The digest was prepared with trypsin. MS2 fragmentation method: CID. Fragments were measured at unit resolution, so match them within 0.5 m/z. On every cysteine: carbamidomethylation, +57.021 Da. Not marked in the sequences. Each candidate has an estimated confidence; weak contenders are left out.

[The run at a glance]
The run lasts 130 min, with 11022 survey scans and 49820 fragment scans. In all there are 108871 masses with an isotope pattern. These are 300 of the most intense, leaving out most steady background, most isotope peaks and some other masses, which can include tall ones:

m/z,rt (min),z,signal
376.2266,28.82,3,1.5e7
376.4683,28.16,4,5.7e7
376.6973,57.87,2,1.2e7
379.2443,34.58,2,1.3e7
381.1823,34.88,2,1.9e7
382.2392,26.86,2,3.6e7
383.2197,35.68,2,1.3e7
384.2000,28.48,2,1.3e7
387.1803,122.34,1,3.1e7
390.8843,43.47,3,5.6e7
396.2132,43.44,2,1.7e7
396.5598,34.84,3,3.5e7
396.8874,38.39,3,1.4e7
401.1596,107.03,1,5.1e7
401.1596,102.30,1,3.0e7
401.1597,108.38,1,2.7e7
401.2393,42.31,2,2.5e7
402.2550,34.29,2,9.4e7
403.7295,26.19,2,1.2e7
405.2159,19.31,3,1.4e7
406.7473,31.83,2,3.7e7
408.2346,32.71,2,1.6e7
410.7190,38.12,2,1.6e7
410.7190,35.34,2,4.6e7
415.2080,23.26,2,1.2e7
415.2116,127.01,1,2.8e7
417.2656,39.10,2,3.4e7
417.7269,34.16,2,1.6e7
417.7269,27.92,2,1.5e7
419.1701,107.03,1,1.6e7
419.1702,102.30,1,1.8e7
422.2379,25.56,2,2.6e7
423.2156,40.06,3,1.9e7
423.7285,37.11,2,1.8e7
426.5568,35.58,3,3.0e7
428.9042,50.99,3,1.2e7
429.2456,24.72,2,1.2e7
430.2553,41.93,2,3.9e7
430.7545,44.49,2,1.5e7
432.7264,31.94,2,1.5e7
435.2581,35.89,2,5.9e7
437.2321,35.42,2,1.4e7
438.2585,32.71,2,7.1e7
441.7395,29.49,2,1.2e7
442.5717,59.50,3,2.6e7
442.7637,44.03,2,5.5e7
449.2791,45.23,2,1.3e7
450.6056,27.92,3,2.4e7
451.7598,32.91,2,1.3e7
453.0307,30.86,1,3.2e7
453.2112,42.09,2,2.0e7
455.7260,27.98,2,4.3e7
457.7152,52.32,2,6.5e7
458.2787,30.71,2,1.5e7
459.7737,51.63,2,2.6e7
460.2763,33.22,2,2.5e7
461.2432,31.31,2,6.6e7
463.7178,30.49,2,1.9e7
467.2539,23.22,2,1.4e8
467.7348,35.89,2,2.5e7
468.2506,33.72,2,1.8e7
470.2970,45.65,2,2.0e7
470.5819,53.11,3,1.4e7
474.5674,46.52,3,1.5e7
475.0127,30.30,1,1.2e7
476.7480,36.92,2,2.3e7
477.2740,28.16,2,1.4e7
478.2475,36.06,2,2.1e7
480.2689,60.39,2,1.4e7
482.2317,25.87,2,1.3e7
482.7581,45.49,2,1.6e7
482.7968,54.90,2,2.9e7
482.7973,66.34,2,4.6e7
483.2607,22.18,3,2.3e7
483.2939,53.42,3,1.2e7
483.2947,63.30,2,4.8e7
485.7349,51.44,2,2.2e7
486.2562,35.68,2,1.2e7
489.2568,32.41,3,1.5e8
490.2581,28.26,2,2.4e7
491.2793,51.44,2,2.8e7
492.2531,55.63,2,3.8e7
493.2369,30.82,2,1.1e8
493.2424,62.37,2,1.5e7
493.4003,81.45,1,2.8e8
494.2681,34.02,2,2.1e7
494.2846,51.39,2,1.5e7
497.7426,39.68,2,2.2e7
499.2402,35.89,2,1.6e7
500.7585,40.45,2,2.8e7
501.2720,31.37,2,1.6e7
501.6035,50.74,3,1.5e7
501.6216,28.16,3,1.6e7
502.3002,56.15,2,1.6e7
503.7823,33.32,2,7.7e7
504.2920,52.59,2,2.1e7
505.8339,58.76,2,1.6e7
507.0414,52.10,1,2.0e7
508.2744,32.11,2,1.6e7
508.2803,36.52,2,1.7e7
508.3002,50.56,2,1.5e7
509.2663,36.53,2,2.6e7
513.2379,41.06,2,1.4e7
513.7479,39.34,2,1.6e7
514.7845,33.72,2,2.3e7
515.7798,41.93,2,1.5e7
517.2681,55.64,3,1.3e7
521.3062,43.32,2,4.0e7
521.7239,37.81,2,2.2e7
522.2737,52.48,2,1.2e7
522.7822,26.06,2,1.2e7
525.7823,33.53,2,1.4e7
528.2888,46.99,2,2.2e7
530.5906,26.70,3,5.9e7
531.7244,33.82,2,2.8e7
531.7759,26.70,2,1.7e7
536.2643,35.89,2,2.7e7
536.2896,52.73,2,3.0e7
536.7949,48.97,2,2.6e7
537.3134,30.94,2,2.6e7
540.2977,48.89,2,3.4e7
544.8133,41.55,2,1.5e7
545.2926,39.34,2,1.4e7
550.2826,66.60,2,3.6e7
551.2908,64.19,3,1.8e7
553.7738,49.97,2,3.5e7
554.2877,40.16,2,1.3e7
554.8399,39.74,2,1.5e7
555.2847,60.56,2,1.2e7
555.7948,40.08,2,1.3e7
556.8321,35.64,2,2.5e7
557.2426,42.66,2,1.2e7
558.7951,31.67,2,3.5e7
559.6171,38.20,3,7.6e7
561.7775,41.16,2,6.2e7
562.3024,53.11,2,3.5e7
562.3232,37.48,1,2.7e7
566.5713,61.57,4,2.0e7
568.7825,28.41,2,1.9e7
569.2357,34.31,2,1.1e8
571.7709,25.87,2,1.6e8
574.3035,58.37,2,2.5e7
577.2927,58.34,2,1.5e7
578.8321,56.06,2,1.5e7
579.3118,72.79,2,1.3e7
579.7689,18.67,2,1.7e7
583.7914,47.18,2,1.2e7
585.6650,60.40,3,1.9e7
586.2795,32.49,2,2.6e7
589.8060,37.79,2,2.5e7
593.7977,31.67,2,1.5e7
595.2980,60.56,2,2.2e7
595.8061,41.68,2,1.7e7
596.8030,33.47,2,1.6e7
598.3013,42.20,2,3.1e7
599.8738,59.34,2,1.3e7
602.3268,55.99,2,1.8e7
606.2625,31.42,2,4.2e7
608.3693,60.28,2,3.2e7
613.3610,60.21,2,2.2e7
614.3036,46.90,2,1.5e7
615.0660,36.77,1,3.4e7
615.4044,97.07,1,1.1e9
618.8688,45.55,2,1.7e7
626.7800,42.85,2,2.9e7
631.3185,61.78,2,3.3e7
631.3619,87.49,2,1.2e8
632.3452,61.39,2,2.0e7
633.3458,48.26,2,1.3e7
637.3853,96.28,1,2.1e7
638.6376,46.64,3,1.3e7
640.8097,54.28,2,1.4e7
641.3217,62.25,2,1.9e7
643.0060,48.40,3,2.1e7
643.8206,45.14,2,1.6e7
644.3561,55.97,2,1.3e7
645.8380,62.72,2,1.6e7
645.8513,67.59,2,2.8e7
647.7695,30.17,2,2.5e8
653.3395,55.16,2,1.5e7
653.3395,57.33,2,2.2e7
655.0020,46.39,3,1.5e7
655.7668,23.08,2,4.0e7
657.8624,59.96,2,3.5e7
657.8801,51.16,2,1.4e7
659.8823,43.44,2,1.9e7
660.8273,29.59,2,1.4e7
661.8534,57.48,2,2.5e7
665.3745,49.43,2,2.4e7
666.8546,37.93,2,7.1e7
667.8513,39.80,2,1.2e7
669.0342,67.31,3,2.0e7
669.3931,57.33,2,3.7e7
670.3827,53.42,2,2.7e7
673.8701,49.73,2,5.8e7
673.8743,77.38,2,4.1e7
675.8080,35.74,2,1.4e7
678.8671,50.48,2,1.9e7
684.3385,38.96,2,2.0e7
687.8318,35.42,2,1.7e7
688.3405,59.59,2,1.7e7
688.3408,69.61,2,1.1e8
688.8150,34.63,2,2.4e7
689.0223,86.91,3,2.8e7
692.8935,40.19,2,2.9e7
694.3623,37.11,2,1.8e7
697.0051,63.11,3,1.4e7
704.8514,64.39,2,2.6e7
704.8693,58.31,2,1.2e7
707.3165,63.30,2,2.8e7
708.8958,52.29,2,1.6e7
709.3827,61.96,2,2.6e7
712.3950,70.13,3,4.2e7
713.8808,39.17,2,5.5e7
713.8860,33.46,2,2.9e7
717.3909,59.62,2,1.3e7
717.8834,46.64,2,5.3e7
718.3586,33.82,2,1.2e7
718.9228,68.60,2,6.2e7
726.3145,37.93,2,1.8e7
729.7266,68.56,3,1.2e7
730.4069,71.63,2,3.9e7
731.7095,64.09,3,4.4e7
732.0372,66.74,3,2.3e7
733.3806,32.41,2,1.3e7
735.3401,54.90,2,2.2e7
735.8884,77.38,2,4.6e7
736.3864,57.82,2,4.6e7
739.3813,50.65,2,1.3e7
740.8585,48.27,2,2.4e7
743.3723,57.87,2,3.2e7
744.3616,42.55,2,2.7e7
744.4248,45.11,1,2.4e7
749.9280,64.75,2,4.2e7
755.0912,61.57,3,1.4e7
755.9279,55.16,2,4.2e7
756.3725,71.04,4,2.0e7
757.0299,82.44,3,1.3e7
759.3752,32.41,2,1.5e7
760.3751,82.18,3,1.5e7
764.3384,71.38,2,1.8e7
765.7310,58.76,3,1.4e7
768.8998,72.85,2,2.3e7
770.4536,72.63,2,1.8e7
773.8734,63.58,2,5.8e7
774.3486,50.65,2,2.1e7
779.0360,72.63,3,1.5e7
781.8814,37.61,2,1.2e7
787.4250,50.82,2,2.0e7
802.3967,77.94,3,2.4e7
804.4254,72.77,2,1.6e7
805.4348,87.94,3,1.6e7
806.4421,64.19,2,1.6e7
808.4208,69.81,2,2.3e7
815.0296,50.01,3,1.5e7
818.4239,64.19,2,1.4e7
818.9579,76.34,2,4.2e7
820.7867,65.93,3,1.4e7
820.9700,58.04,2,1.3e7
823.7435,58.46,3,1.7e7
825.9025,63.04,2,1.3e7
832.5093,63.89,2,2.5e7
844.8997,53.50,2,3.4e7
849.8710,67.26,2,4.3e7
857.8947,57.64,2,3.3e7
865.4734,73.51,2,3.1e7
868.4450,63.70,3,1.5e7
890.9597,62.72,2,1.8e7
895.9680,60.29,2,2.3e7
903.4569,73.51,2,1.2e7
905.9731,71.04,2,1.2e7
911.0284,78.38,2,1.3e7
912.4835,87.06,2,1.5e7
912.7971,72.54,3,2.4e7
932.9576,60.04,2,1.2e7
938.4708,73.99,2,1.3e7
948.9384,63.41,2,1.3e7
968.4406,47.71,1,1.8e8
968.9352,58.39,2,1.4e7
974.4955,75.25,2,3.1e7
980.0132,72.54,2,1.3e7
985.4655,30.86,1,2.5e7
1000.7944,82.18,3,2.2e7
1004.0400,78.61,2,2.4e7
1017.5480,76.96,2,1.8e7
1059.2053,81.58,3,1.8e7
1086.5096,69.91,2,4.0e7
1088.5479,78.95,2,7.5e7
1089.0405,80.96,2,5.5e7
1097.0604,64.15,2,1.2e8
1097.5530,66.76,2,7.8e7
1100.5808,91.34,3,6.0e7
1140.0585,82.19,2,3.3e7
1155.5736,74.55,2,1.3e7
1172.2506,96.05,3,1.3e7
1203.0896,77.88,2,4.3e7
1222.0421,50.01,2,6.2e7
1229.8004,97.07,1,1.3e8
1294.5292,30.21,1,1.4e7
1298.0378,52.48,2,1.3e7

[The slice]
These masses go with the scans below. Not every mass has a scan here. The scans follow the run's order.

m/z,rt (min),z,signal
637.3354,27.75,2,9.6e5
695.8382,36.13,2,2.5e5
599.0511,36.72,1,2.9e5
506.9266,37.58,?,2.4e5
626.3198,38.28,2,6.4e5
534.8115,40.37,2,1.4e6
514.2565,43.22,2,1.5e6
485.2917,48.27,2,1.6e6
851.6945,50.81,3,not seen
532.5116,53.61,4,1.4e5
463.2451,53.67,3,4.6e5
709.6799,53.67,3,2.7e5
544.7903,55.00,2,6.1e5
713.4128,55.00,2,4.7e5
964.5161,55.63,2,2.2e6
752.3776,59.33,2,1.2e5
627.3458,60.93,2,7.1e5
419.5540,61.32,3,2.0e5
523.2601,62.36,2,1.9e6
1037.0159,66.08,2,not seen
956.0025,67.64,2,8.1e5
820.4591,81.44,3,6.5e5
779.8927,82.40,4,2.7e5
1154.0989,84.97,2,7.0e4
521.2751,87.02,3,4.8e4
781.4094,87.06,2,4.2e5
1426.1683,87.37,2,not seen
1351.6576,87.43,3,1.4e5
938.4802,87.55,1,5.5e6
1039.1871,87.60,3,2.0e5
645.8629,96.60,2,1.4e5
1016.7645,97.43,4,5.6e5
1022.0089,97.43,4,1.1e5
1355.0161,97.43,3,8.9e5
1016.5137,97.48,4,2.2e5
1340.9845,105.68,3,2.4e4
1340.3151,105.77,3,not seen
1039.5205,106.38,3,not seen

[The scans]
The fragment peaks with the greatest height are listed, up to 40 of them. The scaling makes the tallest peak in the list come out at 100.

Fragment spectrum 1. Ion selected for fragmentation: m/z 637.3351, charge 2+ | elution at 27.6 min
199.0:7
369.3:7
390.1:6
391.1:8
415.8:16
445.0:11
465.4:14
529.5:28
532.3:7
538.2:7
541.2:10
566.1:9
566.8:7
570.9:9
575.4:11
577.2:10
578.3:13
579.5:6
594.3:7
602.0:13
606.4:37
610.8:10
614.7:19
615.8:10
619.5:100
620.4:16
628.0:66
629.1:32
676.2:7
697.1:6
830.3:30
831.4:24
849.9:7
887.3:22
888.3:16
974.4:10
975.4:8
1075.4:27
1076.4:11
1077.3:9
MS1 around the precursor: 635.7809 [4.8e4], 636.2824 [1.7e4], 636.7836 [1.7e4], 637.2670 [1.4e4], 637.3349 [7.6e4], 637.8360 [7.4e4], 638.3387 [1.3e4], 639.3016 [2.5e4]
What it could be:
1) PTTSGPGVSTLEK [near certain]
Ion assignments: 199.0 [b2]; 415.8 [y8(2+)]; 538.2 [y11(2+)]; 541.2 [b6]; 577.2 [y5]; 628.0 [precursor-H2O(2+)]; 676.2 [y6]; 697.1 [b8]; 830.3 [y8]; 887.3 [y9]; 974.4 [y10]; 1075.4 [y11]; 1076.4 [y11+i]

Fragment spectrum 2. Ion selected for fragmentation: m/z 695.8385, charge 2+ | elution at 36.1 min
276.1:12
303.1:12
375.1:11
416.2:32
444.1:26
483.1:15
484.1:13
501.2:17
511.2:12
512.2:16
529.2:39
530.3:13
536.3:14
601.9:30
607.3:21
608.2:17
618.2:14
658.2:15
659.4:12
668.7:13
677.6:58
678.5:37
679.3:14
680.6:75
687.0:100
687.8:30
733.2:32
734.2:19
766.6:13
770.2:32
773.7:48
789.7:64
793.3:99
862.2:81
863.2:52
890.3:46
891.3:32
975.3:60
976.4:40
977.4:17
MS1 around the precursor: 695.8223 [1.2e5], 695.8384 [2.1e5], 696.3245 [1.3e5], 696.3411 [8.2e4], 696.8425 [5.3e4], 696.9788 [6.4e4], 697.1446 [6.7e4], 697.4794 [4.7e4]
What it could be:
1) STNLLEDDQVEK [near certain]
Ion assignments: 276.1 [y2]; 303.1 [b3]; 375.1 [y3]; 416.2 [b4]; 501.2 [a5]; 511.2 [b5-H2O]; 512.2 [b5-NH3]; 529.2 [b5]; 530.3 [b5+i]; 601.9 [y10(2+)]; 618.2 [y5]; 658.2 [b6]; 687.0 [precursor-H2O(2+)]; 733.2 [y6]; 734.2 [y6+i]; 862.2 [y7]; 863.2 [y7+i]; 975.3 [y8]; 976.4 [y8+i]

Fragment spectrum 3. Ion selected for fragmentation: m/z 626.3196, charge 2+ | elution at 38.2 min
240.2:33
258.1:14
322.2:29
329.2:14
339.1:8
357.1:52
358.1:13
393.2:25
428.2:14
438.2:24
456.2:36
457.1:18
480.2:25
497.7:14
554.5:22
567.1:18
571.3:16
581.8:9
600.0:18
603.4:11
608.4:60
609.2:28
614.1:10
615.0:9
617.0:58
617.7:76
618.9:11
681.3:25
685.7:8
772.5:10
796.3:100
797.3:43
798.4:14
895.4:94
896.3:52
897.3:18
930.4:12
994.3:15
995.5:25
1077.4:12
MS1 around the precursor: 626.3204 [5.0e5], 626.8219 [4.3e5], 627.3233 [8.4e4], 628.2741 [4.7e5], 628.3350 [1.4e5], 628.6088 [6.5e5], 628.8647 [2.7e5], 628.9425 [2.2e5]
What it could be:
1) GSIVVDNSSAFR [near certain]
Ion assignments: 240.2 [b3-H2O]; 258.1 [b3]; 322.2 [y2]; 329.2 [a4]; 339.1 [b4-H2O]; 357.1 [b4]; 358.1 [b4+i]; 393.2 [y3]; 428.2 [a5]; 438.2 [b5-H2O]; 456.2 [b5]; 480.2 [y4]; 497.7 [y9(2+)]; 554.5 [y10(2+)]; 567.1 [y5]; 571.3 [b6]; 617.7 [precursor-H2O(2+)]; 681.3 [y6]; 796.3 [y7]; 797.3 [y7+i]; 895.4 [y8]; 896.3 [y8+i]; 930.4 [b10]; 994.3 [y9]; 1077.4 [b11]

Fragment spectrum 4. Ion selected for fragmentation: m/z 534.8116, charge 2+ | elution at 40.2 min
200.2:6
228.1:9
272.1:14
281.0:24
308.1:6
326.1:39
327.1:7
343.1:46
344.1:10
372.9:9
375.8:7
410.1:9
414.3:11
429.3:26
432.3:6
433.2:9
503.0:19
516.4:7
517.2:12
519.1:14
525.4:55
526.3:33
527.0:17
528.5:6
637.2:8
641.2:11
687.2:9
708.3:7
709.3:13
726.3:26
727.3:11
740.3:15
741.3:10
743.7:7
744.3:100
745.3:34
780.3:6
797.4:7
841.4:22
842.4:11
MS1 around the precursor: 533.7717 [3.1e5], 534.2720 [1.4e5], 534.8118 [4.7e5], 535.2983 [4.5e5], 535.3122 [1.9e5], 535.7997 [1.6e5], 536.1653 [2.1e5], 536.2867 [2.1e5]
What it could be:
1) NLTVNIAAPR [near certain]
Ion assignments: 200.2 [a2]; 228.1 [b2]; 272.1 [y2]; 326.1 [y3-NH3]; 343.1 [y3]; 410.1 [b4-H2O]; 414.3 [y4]; 525.4 [precursor-H2O(2+)]; 637.2 [b6-H2O]; 641.2 [y6]; 708.3 [b7-H2O]; 709.3 [b7-NH3]; 726.3 [b7]; 727.3 [b7+i]; 740.3 [y7]; 780.3 [b8-NH3]; 797.4 [b8]; 841.4 [y8]; 842.4 [y8+i]

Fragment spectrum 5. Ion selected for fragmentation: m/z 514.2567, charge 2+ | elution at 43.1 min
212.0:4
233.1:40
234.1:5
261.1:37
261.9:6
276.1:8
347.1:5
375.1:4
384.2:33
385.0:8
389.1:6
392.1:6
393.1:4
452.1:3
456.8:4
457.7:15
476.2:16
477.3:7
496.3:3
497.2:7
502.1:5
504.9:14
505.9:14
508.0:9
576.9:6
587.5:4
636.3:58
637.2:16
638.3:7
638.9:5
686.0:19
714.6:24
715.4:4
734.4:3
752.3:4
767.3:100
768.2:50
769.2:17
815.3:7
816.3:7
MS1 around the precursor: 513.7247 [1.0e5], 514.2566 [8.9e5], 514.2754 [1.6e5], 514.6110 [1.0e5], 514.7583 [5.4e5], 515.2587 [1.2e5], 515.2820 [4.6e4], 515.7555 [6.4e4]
What it could be:
1) LFMCSITR [near certain]
Ion assignments: 233.1 [a2]; 261.1 [b2]; 276.1 [y2]; 384.2 [y6(2+)]; 389.1 [y3]; 392.1 [b3]; 457.7 [y7(2+)]; 476.2 [y4]; 477.3 [y4+i]; 636.3 [y5]; 637.2 [y5+i]; 734.4 [b6-H2O]; 752.3 [b6]; 767.3 [y6]; 768.2 [y6+i]

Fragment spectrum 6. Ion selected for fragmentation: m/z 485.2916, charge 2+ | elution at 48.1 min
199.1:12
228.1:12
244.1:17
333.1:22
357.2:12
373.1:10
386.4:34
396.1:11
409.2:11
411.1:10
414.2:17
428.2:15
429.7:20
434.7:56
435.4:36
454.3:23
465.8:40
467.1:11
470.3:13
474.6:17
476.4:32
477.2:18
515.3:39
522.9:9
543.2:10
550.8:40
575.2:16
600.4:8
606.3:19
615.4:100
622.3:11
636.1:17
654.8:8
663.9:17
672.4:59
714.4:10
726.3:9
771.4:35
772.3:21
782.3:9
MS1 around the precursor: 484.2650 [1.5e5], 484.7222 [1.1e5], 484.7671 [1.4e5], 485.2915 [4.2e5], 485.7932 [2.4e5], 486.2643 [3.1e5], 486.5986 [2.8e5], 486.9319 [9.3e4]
What it could be:
1) TPGPLFLPK [near certain]
Ion assignments: 199.1 [b2]; 228.1 [a3]; 244.1 [y2]; 357.2 [y3]; 386.4 [y7(2+)]; 434.7 [y8(2+)]; 476.4 [precursor-H2O(2+)]; 714.4 [y6]; 726.3 [b7]; 771.4 [y7]; 772.3 [y7+i]

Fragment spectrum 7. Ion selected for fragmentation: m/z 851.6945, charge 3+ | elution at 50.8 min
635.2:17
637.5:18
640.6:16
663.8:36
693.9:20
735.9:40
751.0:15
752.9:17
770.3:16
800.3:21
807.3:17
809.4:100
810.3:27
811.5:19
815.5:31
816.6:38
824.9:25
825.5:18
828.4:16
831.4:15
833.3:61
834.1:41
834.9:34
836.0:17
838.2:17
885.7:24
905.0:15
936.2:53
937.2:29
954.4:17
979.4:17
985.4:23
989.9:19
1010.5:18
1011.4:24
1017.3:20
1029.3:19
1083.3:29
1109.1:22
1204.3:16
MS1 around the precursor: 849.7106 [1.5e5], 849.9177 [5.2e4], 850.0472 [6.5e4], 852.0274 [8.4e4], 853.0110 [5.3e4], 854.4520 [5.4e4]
What it could be:
1) KEAPAGDDDDDLDLFGDETEEEK [very likely]
Ion assignments: 635.2 [y5]; 735.9 [b14(2+)]; 770.3 [y13(2+)]; 809.4 [b15(2+)]; 838.2 [b16(2+)]; 885.7 [y15(2+)]; 936.2 [y8]; 937.2 [y8+i]; 1010.5 [b19(2+)]; 1029.3 [y18(2+)]; 1083.3 [y9]

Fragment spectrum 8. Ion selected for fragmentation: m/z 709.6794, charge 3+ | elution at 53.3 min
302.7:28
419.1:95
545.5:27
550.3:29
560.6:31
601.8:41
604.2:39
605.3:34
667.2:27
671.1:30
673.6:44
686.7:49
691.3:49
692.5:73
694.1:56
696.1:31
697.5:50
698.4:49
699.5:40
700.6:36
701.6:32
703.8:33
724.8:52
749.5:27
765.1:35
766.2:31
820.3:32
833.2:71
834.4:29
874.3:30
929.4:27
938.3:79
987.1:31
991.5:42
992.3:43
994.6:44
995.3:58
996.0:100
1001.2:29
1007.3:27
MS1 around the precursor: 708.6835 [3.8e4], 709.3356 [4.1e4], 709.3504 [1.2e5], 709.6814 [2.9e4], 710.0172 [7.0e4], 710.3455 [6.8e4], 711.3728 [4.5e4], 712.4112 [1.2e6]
What it could be:
1) HNEELAALETWNN[Deamidated]GKPFR [very likely]
2) HNEELAALETWN[Deamidated]NGKPFR [long shot]
The doubt is over which residue is modified.
Ion assignments (top candidate): 302.7 [y5(2+)]; 419.1 [y3]; 545.5 [b10-H2O(2+)]; 560.6 [y9(2+)]; 604.2 [y5]; 694.1 [b6]; 703.8 [precursor-H2O(3+)]; 765.1 [b7]; 833.2 [y7]; 874.3 [y15(2+)]; 929.4 [y16-H2O(2+)]; 938.3 [y16(2+)]; 995.3 [y17(2+)]; 1001.2 [y8-H2O]; 1007.3 [b9]

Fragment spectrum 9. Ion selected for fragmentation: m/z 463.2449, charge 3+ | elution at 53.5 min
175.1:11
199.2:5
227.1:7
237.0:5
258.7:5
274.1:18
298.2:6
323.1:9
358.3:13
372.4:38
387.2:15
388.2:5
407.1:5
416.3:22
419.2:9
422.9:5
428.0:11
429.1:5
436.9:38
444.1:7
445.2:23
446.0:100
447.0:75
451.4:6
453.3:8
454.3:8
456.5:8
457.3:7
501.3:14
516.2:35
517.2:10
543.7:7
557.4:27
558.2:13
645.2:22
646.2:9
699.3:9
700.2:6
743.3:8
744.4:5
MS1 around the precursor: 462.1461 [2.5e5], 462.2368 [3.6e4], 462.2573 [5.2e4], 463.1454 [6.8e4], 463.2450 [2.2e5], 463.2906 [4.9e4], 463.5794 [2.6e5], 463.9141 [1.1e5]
What it could be:
1) GKEELWEEIVR [near certain]
Ion assignments: 175.1 [y1]; 258.7 [y4(2+)]; 274.1 [y2]; 323.1 [y5(2+)]; 372.4 [b6(2+)]; 387.2 [y3]; 388.2 [y3+i]; 407.1 [y6-H2O(2+)]; 416.3 [y6(2+)]; 436.9 [b7(2+)]; 444.1 [b4]; 501.3 [b8(2+)]; 516.2 [y4]; 517.2 [y4+i]; 557.4 [b5]; 558.2 [b5+i]; 645.2 [y5]; 646.2 [y5+i]; 743.3 [b6]

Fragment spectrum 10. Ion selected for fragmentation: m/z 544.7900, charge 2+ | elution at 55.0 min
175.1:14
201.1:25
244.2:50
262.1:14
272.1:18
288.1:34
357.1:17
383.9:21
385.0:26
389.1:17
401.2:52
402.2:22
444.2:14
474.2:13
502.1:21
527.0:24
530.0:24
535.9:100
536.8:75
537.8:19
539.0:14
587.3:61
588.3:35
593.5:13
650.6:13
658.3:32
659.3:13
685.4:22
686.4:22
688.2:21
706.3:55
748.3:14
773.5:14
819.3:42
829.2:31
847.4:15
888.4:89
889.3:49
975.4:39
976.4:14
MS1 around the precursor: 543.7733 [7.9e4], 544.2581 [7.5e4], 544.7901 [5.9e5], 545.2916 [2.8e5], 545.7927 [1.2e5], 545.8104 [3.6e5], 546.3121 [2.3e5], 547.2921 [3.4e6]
What it could be:
1) ISDDAWLLR [near certain]
Ion assignments: 175.1 [y1]; 201.1 [b2]; 288.1 [y2 or a3]; 401.2 [y3]; 474.2 [a5]; 502.1 [b5]; 535.9 [precursor-H2O(2+)]; 587.3 [y4]; 658.3 [y5]; 659.3 [y5+i]; 688.2 [b6]; 773.5 [y6]; 888.4 [y7]; 889.3 [y7+i]; 975.4 [y8]; 976.4 [y8+i]

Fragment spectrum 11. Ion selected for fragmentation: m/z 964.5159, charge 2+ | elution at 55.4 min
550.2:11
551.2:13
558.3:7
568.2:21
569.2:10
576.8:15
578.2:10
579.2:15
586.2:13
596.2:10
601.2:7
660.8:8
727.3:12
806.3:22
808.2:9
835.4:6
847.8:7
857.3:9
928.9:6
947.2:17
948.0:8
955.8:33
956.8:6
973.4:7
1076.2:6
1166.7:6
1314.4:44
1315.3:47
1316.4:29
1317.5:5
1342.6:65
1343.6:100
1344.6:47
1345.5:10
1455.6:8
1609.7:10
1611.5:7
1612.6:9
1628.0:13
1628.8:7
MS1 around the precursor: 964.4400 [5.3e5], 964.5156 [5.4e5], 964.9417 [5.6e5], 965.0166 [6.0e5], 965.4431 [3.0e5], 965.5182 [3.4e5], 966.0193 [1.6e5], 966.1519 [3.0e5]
What it could be:
1) QTAATIPGLNYGNAAALPGK [toss-up]
Ion assignments: 558.3 [a6]; 568.2 [b6-H2O]; 586.2 [b6]; 835.4 [b9-H2O]; 955.8 [precursor-H2O(2+)]; 1342.6 [y14]; 1455.6 [y15]; 1609.7 [b17-H2O or y17-H2O]; 1628.0 [y17 or b17]

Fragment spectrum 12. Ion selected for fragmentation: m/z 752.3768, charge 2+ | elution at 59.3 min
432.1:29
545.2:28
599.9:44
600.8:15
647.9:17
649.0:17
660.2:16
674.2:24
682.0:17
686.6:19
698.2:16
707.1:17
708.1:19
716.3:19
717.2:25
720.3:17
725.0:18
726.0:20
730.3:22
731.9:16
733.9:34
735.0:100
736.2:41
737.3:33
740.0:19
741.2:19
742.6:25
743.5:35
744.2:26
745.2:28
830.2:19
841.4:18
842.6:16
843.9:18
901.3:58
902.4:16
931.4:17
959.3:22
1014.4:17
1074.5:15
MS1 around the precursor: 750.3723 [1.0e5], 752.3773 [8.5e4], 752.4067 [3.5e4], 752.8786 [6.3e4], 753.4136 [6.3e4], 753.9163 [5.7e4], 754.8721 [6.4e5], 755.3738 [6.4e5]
What it could be:
1) GQIMDTLAEIQER [near certain]
Ion assignments: 432.1 [y3]; 545.2 [y4 or b5]; 674.2 [y5]; 743.5 [precursor-H2O(2+)]; 745.2 [y6]; 830.2 [b8]; 959.3 [b9 or y8]; 1074.5 [y9]

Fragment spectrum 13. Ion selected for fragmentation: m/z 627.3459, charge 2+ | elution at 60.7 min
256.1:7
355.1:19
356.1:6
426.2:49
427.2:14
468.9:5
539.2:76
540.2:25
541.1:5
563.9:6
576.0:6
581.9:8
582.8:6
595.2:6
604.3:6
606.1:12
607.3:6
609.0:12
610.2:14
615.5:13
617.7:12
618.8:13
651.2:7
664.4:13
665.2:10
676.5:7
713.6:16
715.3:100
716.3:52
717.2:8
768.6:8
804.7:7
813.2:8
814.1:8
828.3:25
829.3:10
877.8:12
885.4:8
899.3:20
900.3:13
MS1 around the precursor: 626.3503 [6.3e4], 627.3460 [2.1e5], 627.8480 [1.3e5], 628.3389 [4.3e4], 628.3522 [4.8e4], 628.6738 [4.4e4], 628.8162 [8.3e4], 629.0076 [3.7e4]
What it could be:
1) [Acetyl]-AAAVAIPDNLTR [very likely]
Ion assignments: 256.1 [b3]; 355.1 [b4]; 356.1 [b4+i]; 426.2 [b5]; 427.2 [b5+i]; 539.2 [b6]; 540.2 [b6+i]; 715.3 [y6]; 716.3 [y6+i]; 828.3 [y7]; 829.3 [y7+i]; 899.3 [y8]; 900.3 [y8+i]

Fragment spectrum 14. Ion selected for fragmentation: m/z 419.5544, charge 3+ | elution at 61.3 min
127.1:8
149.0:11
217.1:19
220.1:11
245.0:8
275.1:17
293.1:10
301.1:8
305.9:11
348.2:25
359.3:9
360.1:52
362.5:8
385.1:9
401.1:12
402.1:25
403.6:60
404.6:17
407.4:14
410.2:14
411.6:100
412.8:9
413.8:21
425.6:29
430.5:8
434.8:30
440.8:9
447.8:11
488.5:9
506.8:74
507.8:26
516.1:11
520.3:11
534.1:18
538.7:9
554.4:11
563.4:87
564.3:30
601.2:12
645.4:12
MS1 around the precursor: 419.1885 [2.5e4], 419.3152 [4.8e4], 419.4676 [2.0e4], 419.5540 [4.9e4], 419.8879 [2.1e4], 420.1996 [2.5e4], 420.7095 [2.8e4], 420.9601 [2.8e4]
What it could be:
1) MIDHLLDLMR [very likely]
Ion assignments: 245.0 [b2]; 305.9 [y2]; 360.1 [b3]; 362.5 [b6(2+)]; 401.1 [y3-H2O]; 506.8 [y8(2+)]; 516.1 [y4-H2O]; 534.1 [y4]; 563.4 [y9(2+)]

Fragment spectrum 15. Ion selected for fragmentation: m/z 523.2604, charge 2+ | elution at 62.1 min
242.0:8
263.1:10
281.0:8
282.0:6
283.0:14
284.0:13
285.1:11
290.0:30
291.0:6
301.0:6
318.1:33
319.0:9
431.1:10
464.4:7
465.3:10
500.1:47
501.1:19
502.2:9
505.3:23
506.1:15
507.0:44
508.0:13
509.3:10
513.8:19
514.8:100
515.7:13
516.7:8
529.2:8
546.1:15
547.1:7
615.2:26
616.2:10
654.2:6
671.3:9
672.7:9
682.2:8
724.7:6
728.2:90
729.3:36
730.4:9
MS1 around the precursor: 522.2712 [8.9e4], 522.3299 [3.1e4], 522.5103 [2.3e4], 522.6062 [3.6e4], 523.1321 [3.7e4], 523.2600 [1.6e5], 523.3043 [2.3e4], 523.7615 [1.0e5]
What it could be:
1) WMLDPLDR [near certain]
Ion assignments: 290.0 [y2 or a2]; 301.0 [b2-NH3]; 318.1 [b2]; 431.1 [b3]; 500.1 [y4]; 501.1 [y4+i]; 546.1 [b4]; 547.1 [b4+i]; 615.2 [y5]; 616.2 [y5+i]; 728.2 [y6]; 729.3 [y6+i]

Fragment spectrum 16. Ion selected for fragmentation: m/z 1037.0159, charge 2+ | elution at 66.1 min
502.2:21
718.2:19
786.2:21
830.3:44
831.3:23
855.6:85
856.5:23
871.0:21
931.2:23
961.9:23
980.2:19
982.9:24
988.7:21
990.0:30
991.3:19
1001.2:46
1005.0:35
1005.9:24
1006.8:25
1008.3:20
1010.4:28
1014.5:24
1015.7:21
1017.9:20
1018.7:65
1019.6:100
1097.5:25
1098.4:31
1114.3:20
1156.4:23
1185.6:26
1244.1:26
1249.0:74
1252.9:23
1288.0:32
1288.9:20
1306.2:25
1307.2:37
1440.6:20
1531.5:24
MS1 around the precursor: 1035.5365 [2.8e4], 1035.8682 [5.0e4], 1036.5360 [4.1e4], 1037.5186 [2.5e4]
What it could be:
1) VEVDVDEQDDVSQILLEK [toss-up]
Ion assignments: 502.2 [y4]; 786.2 [b7]; 830.3 [y7]; 831.3 [y7+i]; 1440.6 [b13-H2O]; 1531.5 [y13]

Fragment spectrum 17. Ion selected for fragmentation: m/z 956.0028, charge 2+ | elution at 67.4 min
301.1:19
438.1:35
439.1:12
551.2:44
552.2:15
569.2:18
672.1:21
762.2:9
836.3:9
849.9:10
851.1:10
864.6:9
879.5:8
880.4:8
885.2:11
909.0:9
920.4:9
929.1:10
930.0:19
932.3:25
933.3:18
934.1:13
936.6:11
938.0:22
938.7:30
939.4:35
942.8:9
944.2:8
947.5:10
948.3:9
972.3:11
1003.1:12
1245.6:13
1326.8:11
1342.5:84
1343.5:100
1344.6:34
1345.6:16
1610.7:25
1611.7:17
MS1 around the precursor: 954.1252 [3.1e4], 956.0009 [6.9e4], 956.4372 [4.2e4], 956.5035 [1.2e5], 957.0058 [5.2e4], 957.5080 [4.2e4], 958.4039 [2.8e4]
What it could be:
1) [Gln->pyro-Glu]-QTAATIPGLNYGNAAALPGK [very likely]
Ion assignments: 301.1 [y3]; 438.1 [b5-H2O]; 551.2 [b6-H2O]; 569.2 [b6]; 672.1 [y14(2+)]; 836.3 [b9]; 849.9 [y18(2+)]; 932.3 [b10-H2O]; 1245.6 [y13]; 1342.5 [y14]; 1610.7 [b17]; 1611.7 [b17+i]

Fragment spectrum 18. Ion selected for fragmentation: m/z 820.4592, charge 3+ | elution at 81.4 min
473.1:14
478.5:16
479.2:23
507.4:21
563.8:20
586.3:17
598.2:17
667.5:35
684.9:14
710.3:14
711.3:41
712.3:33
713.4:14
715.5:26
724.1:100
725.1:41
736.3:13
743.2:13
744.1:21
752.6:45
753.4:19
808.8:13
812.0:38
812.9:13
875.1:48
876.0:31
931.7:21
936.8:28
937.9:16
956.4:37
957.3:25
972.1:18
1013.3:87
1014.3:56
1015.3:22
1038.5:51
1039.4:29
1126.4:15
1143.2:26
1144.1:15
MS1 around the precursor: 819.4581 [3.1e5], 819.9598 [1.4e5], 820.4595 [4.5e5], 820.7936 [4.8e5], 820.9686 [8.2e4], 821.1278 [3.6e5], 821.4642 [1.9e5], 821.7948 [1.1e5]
What it could be:
1) KLQDILPGIINQLGPDNLDNLR [very likely]
Ion assignments: 507.4 [y9(2+)]; 563.8 [y10(2+)]; 598.2 [b5]; 667.5 [b12(2+)]; 684.9 [y12(2+)]; 711.3 [b6]; 724.1 [b13(2+)]; 744.1 [y6]; 752.6 [b14(2+)]; 875.1 [y16(2+)]; 931.7 [y17(2+)]; 956.4 [y8]; 957.3 [y8+i]; 972.1 [b18(2+)]; 1013.3 [y9]; 1014.3 [y9+i]; 1126.4 [y10]; 1143.2 [b21(2+)]

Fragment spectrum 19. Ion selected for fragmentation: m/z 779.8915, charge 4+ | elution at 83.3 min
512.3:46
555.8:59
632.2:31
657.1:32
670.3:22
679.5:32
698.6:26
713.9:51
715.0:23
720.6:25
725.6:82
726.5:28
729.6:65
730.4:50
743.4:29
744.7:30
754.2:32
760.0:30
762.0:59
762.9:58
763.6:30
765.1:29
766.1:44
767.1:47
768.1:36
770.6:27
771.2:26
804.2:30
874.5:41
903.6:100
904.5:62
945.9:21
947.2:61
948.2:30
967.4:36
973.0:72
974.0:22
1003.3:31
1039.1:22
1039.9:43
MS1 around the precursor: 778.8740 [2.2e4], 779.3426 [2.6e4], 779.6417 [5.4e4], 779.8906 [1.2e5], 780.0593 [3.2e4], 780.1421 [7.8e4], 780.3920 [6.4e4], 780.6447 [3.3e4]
What it could be: unidentified

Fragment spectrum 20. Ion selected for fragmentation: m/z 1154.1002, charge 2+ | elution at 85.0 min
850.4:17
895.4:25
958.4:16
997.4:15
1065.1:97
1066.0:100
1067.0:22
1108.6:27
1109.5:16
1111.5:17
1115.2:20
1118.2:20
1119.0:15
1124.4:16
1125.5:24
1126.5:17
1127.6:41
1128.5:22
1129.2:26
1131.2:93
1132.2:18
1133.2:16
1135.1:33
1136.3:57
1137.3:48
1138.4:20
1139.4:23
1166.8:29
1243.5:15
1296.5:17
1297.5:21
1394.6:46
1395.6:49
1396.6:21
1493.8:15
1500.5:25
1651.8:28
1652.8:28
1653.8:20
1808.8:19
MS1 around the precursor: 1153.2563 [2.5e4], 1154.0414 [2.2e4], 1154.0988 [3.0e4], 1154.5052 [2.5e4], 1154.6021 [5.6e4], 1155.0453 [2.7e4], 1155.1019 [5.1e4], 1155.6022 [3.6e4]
What it could be:
1) EEAAVGVGTVGSSEAIMLAGLAFK [toss-up]
Ion assignments: 850.4 [y8]; 895.4 [b10-H2O]; 1394.6 [y14]; 1395.6 [y14+i]; 1493.8 [y15]; 1651.8 [y17]; 1652.8 [y17+i]

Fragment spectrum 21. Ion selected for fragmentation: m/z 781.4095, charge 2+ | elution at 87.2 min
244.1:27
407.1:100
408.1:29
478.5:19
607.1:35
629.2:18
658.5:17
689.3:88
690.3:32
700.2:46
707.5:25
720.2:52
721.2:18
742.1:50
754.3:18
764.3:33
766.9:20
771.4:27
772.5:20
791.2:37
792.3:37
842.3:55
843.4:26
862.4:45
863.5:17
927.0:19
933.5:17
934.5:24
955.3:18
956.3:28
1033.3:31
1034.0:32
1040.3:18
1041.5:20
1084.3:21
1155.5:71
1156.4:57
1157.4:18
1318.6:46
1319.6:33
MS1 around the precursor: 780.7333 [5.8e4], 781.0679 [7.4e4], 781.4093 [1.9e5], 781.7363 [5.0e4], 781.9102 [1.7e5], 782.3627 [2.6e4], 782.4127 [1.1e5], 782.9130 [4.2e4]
What it could be:
1) DLTDALAAAIEAYPK [near certain]
Ion assignments: 244.1 [y2]; 407.1 [y3]; 408.1 [y3+i]; 607.1 [y5]; 629.2 [b6]; 658.5 [y13-H2O(2+)]; 700.2 [b7]; 720.2 [y6]; 721.2 [y6+i]; 771.4 [b8]; 791.2 [y7]; 842.3 [b9]; 843.4 [b9+i]; 862.4 [y8]; 863.5 [y8+i]; 933.5 [y9]; 955.3 [b10]; 1084.3 [b11]; 1155.5 [b12]; 1156.4 [b12+i]; 1318.6 [b13]; 1319.6 [b13+i]

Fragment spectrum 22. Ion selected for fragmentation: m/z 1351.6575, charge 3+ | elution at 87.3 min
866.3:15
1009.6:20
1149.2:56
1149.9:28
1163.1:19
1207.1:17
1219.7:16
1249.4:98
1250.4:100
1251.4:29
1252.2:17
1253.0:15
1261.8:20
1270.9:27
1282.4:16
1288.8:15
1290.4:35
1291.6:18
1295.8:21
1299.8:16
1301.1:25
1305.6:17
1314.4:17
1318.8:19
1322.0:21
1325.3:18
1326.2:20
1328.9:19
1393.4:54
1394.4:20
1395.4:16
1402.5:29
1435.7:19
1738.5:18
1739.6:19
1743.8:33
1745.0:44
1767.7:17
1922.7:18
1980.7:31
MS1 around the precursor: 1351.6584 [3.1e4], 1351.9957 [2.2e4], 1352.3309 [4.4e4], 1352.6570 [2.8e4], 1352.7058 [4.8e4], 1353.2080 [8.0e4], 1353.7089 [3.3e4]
What it could be:
1) YHTTITDLMNVNAMGSTAISPGDILSVPLSACTSNFPR with an M+1 precursor [toss-up]
2) YHTTITDLMN[Deamidated]VNAMGSTAISPGDILSVPLSACTSNFPR [long shot]
3) YHTTITDLMNVN[Deamidated]AMGSTAISPGDILSVPLSACTSNFPR [long shot]
The extra dalton could be deamidation or an isotope peak.
Ion assignments (top candidate): 1249.4 [y11]; 1325.3 [y26(2+)]; 1393.4 [b27-H2O(2+)]; 1402.5 [b27(2+)]; 1435.7 [y13]

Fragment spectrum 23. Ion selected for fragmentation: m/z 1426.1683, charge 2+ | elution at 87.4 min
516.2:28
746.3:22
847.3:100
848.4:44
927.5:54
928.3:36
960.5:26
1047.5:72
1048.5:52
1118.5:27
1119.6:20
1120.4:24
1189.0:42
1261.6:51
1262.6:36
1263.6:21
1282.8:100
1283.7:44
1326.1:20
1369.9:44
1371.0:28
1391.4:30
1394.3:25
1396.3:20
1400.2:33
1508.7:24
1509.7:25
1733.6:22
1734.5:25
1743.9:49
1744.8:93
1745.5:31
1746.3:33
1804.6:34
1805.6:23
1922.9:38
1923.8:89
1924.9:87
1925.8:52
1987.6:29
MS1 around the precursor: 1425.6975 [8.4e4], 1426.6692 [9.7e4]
What it could be:
1) [Acetyl]-ASSMVEDPNFQEDQLASLTTEDIIR [very likely]
Ion assignments: 516.2 [y4]; 746.3 [y6]; 847.3 [y7]; 848.4 [y7+i]; 960.5 [y8]; 1047.5 [y9]; 1048.5 [y9+i]; 1118.5 [y10]; 1119.6 [y10+i]; 1120.4 [b10]; 1282.8 [y22(2+)]; 1326.1 [y23(2+)]; 1369.9 [y24(2+)]; 1733.6 [b15]; 1734.5 [b15+i]; 1804.6 [b16]; 1805.6 [b16+i]

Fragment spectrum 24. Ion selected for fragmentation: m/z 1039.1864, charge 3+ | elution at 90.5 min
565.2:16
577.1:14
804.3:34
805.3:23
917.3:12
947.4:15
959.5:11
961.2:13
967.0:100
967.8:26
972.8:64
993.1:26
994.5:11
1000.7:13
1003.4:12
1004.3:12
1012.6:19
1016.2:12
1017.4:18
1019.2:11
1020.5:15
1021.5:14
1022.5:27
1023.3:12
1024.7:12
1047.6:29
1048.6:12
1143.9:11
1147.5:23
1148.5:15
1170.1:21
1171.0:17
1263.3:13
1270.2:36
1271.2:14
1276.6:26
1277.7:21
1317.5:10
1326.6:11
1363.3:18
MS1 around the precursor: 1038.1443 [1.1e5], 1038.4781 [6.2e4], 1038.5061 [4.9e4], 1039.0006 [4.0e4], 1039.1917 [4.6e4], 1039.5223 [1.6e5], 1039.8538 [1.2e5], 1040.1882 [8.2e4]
What it could be:
1) TVPPAVPGIMFLSGGQSEEEATLNLNAMNK [toss-up]
Ion assignments: 565.2 [b6]; 577.1 [y5]; 804.3 [y7]; 805.3 [y7+i]; 917.3 [y8]; 947.4 [y18(2+)]; 1003.4 [y19(2+)]; 1147.5 [b23-H2O(2+)]; 1270.2 [b25(2+)]; 1276.6 [y24(2+)]

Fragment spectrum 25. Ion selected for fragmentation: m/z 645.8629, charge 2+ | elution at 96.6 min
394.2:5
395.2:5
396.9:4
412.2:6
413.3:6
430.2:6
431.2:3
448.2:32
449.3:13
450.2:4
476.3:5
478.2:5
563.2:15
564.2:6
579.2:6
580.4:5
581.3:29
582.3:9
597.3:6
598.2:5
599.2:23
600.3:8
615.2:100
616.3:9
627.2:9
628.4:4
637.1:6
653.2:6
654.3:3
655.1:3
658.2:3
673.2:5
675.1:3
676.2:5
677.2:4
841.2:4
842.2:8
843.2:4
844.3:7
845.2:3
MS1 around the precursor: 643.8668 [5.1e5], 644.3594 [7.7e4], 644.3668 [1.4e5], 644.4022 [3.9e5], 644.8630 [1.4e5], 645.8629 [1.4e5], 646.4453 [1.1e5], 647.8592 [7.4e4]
What it could be: not identified

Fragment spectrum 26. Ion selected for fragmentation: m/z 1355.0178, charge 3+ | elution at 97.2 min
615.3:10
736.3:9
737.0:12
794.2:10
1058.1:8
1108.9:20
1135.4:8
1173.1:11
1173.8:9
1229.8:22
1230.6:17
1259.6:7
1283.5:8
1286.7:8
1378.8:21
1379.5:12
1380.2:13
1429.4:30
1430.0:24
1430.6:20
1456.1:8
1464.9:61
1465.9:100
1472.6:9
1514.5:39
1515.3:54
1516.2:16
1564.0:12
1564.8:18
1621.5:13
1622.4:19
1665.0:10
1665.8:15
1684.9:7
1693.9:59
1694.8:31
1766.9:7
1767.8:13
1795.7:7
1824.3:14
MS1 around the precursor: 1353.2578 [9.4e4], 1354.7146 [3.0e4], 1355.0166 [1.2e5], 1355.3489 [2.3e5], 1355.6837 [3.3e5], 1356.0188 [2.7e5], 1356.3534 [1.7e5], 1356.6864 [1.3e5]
What it could be:
1) TDAEGGFGSDVVATANILETSTQVIDGRPYYFVTVLTR [very likely]
Ion assignments: 736.3 [y12(2+)]; 794.2 [y13(2+) or a9]; 1058.1 [y18(2+)]; 1108.9 [y19(2+)]; 1135.4 [b12]; 1173.1 [y20(2+)]; 1229.8 [y21(2+)]; 1259.6 [y35(3+)]; 1283.5 [y36(3+)]; 1286.7 [y22(2+)]; 1378.8 [y24(2+)]; 1429.4 [y25(2+)]; 1464.9 [y26(2+)]; 1514.5 [y27(2+)]; 1564.0 [y28(2+)]; 1621.5 [y29(2+)]; 1665.0 [y30(2+)]; 1693.9 [y31(2+)]; 1766.9 [y32(2+)]; 1795.7 [y33(2+)]; 1824.3 [y34(2+)]

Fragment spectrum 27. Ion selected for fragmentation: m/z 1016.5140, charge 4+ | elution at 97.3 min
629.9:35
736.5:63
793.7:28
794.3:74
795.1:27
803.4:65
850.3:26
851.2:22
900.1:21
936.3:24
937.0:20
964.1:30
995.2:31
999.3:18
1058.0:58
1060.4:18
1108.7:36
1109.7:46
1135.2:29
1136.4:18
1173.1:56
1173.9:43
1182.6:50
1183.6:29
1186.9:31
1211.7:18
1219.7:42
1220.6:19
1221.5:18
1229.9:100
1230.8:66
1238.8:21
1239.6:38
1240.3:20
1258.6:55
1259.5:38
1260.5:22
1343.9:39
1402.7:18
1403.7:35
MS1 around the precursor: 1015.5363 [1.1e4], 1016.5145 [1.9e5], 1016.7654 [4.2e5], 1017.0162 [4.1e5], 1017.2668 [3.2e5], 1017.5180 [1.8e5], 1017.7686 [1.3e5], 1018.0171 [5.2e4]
The same neutral mass as scan 26, at another charge and at about the same time. Recurring here: scan 26's y12(2+), y19(2+), y20(2+) and y21(2+).
What it could be:
1) TDAEGGFGSDVVATANILETSTQVIDGRPYYFVTVLTR [very likely]
Ion assignments: 629.9 [y10(2+)]; 736.5 [y12(2+)]; 900.1 [y15(2+)]; 964.1 [y16(2+)]; 1108.7 [y19(2+)]; 1173.1 [y20(2+)]; 1182.6 [b24(2+)]; 1229.9 [y21(2+)]; 1239.6 [b25(2+)]; 1258.6 [y10]; 1259.5 [y10+i]

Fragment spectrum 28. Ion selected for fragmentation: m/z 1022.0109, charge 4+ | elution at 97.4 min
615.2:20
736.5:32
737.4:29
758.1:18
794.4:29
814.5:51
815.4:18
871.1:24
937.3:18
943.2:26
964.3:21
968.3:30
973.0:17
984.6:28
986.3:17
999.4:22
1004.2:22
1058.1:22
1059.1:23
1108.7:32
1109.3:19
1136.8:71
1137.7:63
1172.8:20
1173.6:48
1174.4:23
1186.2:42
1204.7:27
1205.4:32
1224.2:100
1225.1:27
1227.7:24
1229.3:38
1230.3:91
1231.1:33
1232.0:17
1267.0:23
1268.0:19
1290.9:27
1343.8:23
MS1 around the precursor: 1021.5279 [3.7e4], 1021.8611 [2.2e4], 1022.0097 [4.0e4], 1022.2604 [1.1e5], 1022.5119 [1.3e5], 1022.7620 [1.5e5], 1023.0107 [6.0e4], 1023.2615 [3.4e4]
What it could be: unidentified

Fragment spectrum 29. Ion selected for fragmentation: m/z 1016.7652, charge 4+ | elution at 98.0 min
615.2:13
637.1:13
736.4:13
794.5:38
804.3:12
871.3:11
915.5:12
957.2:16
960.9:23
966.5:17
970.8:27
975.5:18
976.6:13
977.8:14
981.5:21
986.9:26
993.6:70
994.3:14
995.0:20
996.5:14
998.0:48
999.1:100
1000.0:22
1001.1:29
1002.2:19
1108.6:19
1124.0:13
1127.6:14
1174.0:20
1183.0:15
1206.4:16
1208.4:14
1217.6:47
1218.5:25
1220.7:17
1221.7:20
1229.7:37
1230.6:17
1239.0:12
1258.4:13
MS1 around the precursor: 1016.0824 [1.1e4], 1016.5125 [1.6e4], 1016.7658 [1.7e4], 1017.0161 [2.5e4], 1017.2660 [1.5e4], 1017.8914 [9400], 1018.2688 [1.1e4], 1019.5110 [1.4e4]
What it could be: not identified

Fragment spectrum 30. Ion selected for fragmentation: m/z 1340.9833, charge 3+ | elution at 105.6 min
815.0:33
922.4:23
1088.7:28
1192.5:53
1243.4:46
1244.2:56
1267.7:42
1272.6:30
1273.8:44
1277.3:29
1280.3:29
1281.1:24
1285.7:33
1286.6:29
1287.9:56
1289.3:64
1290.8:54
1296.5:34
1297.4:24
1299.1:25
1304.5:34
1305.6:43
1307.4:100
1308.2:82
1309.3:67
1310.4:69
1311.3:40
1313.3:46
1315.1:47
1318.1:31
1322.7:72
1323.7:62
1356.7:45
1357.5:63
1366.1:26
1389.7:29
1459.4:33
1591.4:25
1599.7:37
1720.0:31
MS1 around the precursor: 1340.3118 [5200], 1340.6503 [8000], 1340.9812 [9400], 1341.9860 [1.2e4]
What it could be:
1) QASLMSDADSDSVPMPIVLIDQDSDPVASIVQLSFGDR with an M+2 precursor [toss-up]
Ion assignments: 1192.5 [y11]; 1299.1 [y24-H2O(2+)]; 1356.7 [y25(2+)]; 1599.7 [b31(2+)]; 1720.0 [b33(2+)]

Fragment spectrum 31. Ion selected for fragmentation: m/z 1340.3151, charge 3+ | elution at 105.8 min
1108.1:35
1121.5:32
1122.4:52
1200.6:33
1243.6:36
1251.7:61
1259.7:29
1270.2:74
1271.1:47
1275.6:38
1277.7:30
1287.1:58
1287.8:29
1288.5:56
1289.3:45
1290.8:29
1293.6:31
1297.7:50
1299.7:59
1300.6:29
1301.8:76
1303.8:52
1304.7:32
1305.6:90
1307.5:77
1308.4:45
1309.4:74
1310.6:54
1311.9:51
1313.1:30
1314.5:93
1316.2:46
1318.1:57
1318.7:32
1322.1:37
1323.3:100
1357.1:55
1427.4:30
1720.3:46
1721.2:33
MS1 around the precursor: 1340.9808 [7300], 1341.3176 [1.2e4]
What it could be:
1) QASLMSDADSDSVPMPIVLIDQDSDPVASIVQLSFGDR [toss-up]
2) APGFAHSQGLDSMSKHHM[Oxidation]PADVVTIIGTQDIVSGEVDR [long shot]
Different peptides fit this precursor.
Ion assignments (top candidate): 1121.5 [y10 or b11]; 1307.5 [b13]; 1316.2 [b25(2+)]; 1357.1 [y25(2+)]; 1720.3 [b33(2+)]

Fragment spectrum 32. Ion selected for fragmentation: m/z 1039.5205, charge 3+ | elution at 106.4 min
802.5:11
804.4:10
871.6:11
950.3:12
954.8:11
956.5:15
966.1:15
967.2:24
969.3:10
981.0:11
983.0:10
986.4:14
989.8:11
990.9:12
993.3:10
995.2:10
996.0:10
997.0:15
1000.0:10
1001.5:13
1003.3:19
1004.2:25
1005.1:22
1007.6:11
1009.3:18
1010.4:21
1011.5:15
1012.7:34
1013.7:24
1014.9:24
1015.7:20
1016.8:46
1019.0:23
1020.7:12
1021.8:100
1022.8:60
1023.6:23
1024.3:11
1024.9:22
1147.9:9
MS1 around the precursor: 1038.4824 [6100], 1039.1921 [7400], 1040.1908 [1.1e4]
What it could be: no peptide assigned

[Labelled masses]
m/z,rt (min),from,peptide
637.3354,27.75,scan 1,PTTSGPGVSTLEK
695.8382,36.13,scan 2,STNLLEDDQVEK
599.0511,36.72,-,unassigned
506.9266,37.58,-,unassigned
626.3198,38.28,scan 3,GSIVVDNSSAFR
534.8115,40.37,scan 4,NLTVNIAAPR
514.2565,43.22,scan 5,LFMCSITR
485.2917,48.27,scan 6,TPGPLFLPK
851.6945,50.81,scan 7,KEAPAGDDDDDLDLFGDETEEEK
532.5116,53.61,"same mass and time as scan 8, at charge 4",HNEELAALETWNN[Deamidated]GKPFR (site uncertain)
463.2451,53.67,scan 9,GKEELWEEIVR
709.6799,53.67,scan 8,HNEELAALETWNN[Deamidated]GKPFR (site uncertain)
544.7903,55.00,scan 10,ISDDAWLLR
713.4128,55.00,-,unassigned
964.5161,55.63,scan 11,QTAATIPGLNYGNAAALPGK (uncertain)
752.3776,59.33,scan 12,GQIMDTLAEIQER
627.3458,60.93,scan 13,[Acetyl]-AAAVAIPDNLTR
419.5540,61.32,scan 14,MIDHLLDLMR
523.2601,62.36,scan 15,WMLDPLDR
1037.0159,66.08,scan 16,VEVDVDEQDDVSQILLEK (uncertain)
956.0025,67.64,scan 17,[Gln->pyro-Glu]-QTAATIPGLNYGNAAALPGK
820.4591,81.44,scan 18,KLQDILPGIINQLGPDNLDNLR
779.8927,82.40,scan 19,unassigned
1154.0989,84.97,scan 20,EEAAVGVGTVGSSEAIMLAGLAFK (uncertain)
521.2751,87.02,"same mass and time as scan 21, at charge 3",DLTDALAAAIEAYPK
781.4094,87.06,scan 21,DLTDALAAAIEAYPK
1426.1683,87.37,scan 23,[Acetyl]-ASSMVEDPNFQEDQLASLTTEDIIR
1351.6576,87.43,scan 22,YHTTITDLMNVNAMGSTAISPGDILSVPLSACTSNFPR with an M+1 precursor (only a guess)
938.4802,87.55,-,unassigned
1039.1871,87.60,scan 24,TVPPAVPGIMFLSGGQSEEEATLNLNAMNK (uncertain)
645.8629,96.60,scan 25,unassigned
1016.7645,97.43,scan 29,unassigned
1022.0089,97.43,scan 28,unassigned
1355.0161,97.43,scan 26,TDAEGGFGSDVVATANILETSTQVIDGRPYYFVTVLTR
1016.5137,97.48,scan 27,TDAEGGFGSDVVATANILETSTQVIDGRPYYFVTVLTR
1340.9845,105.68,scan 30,QASLMSDADSDSVPMPIVLIDQDSDPVASIVQLSFGDR with an M+2 precursor (uncertain)
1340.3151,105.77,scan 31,QASLMSDADSDSVPMPIVLIDQDSDPVASIVQLSFGDR (uncertain)
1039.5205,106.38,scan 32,unassigned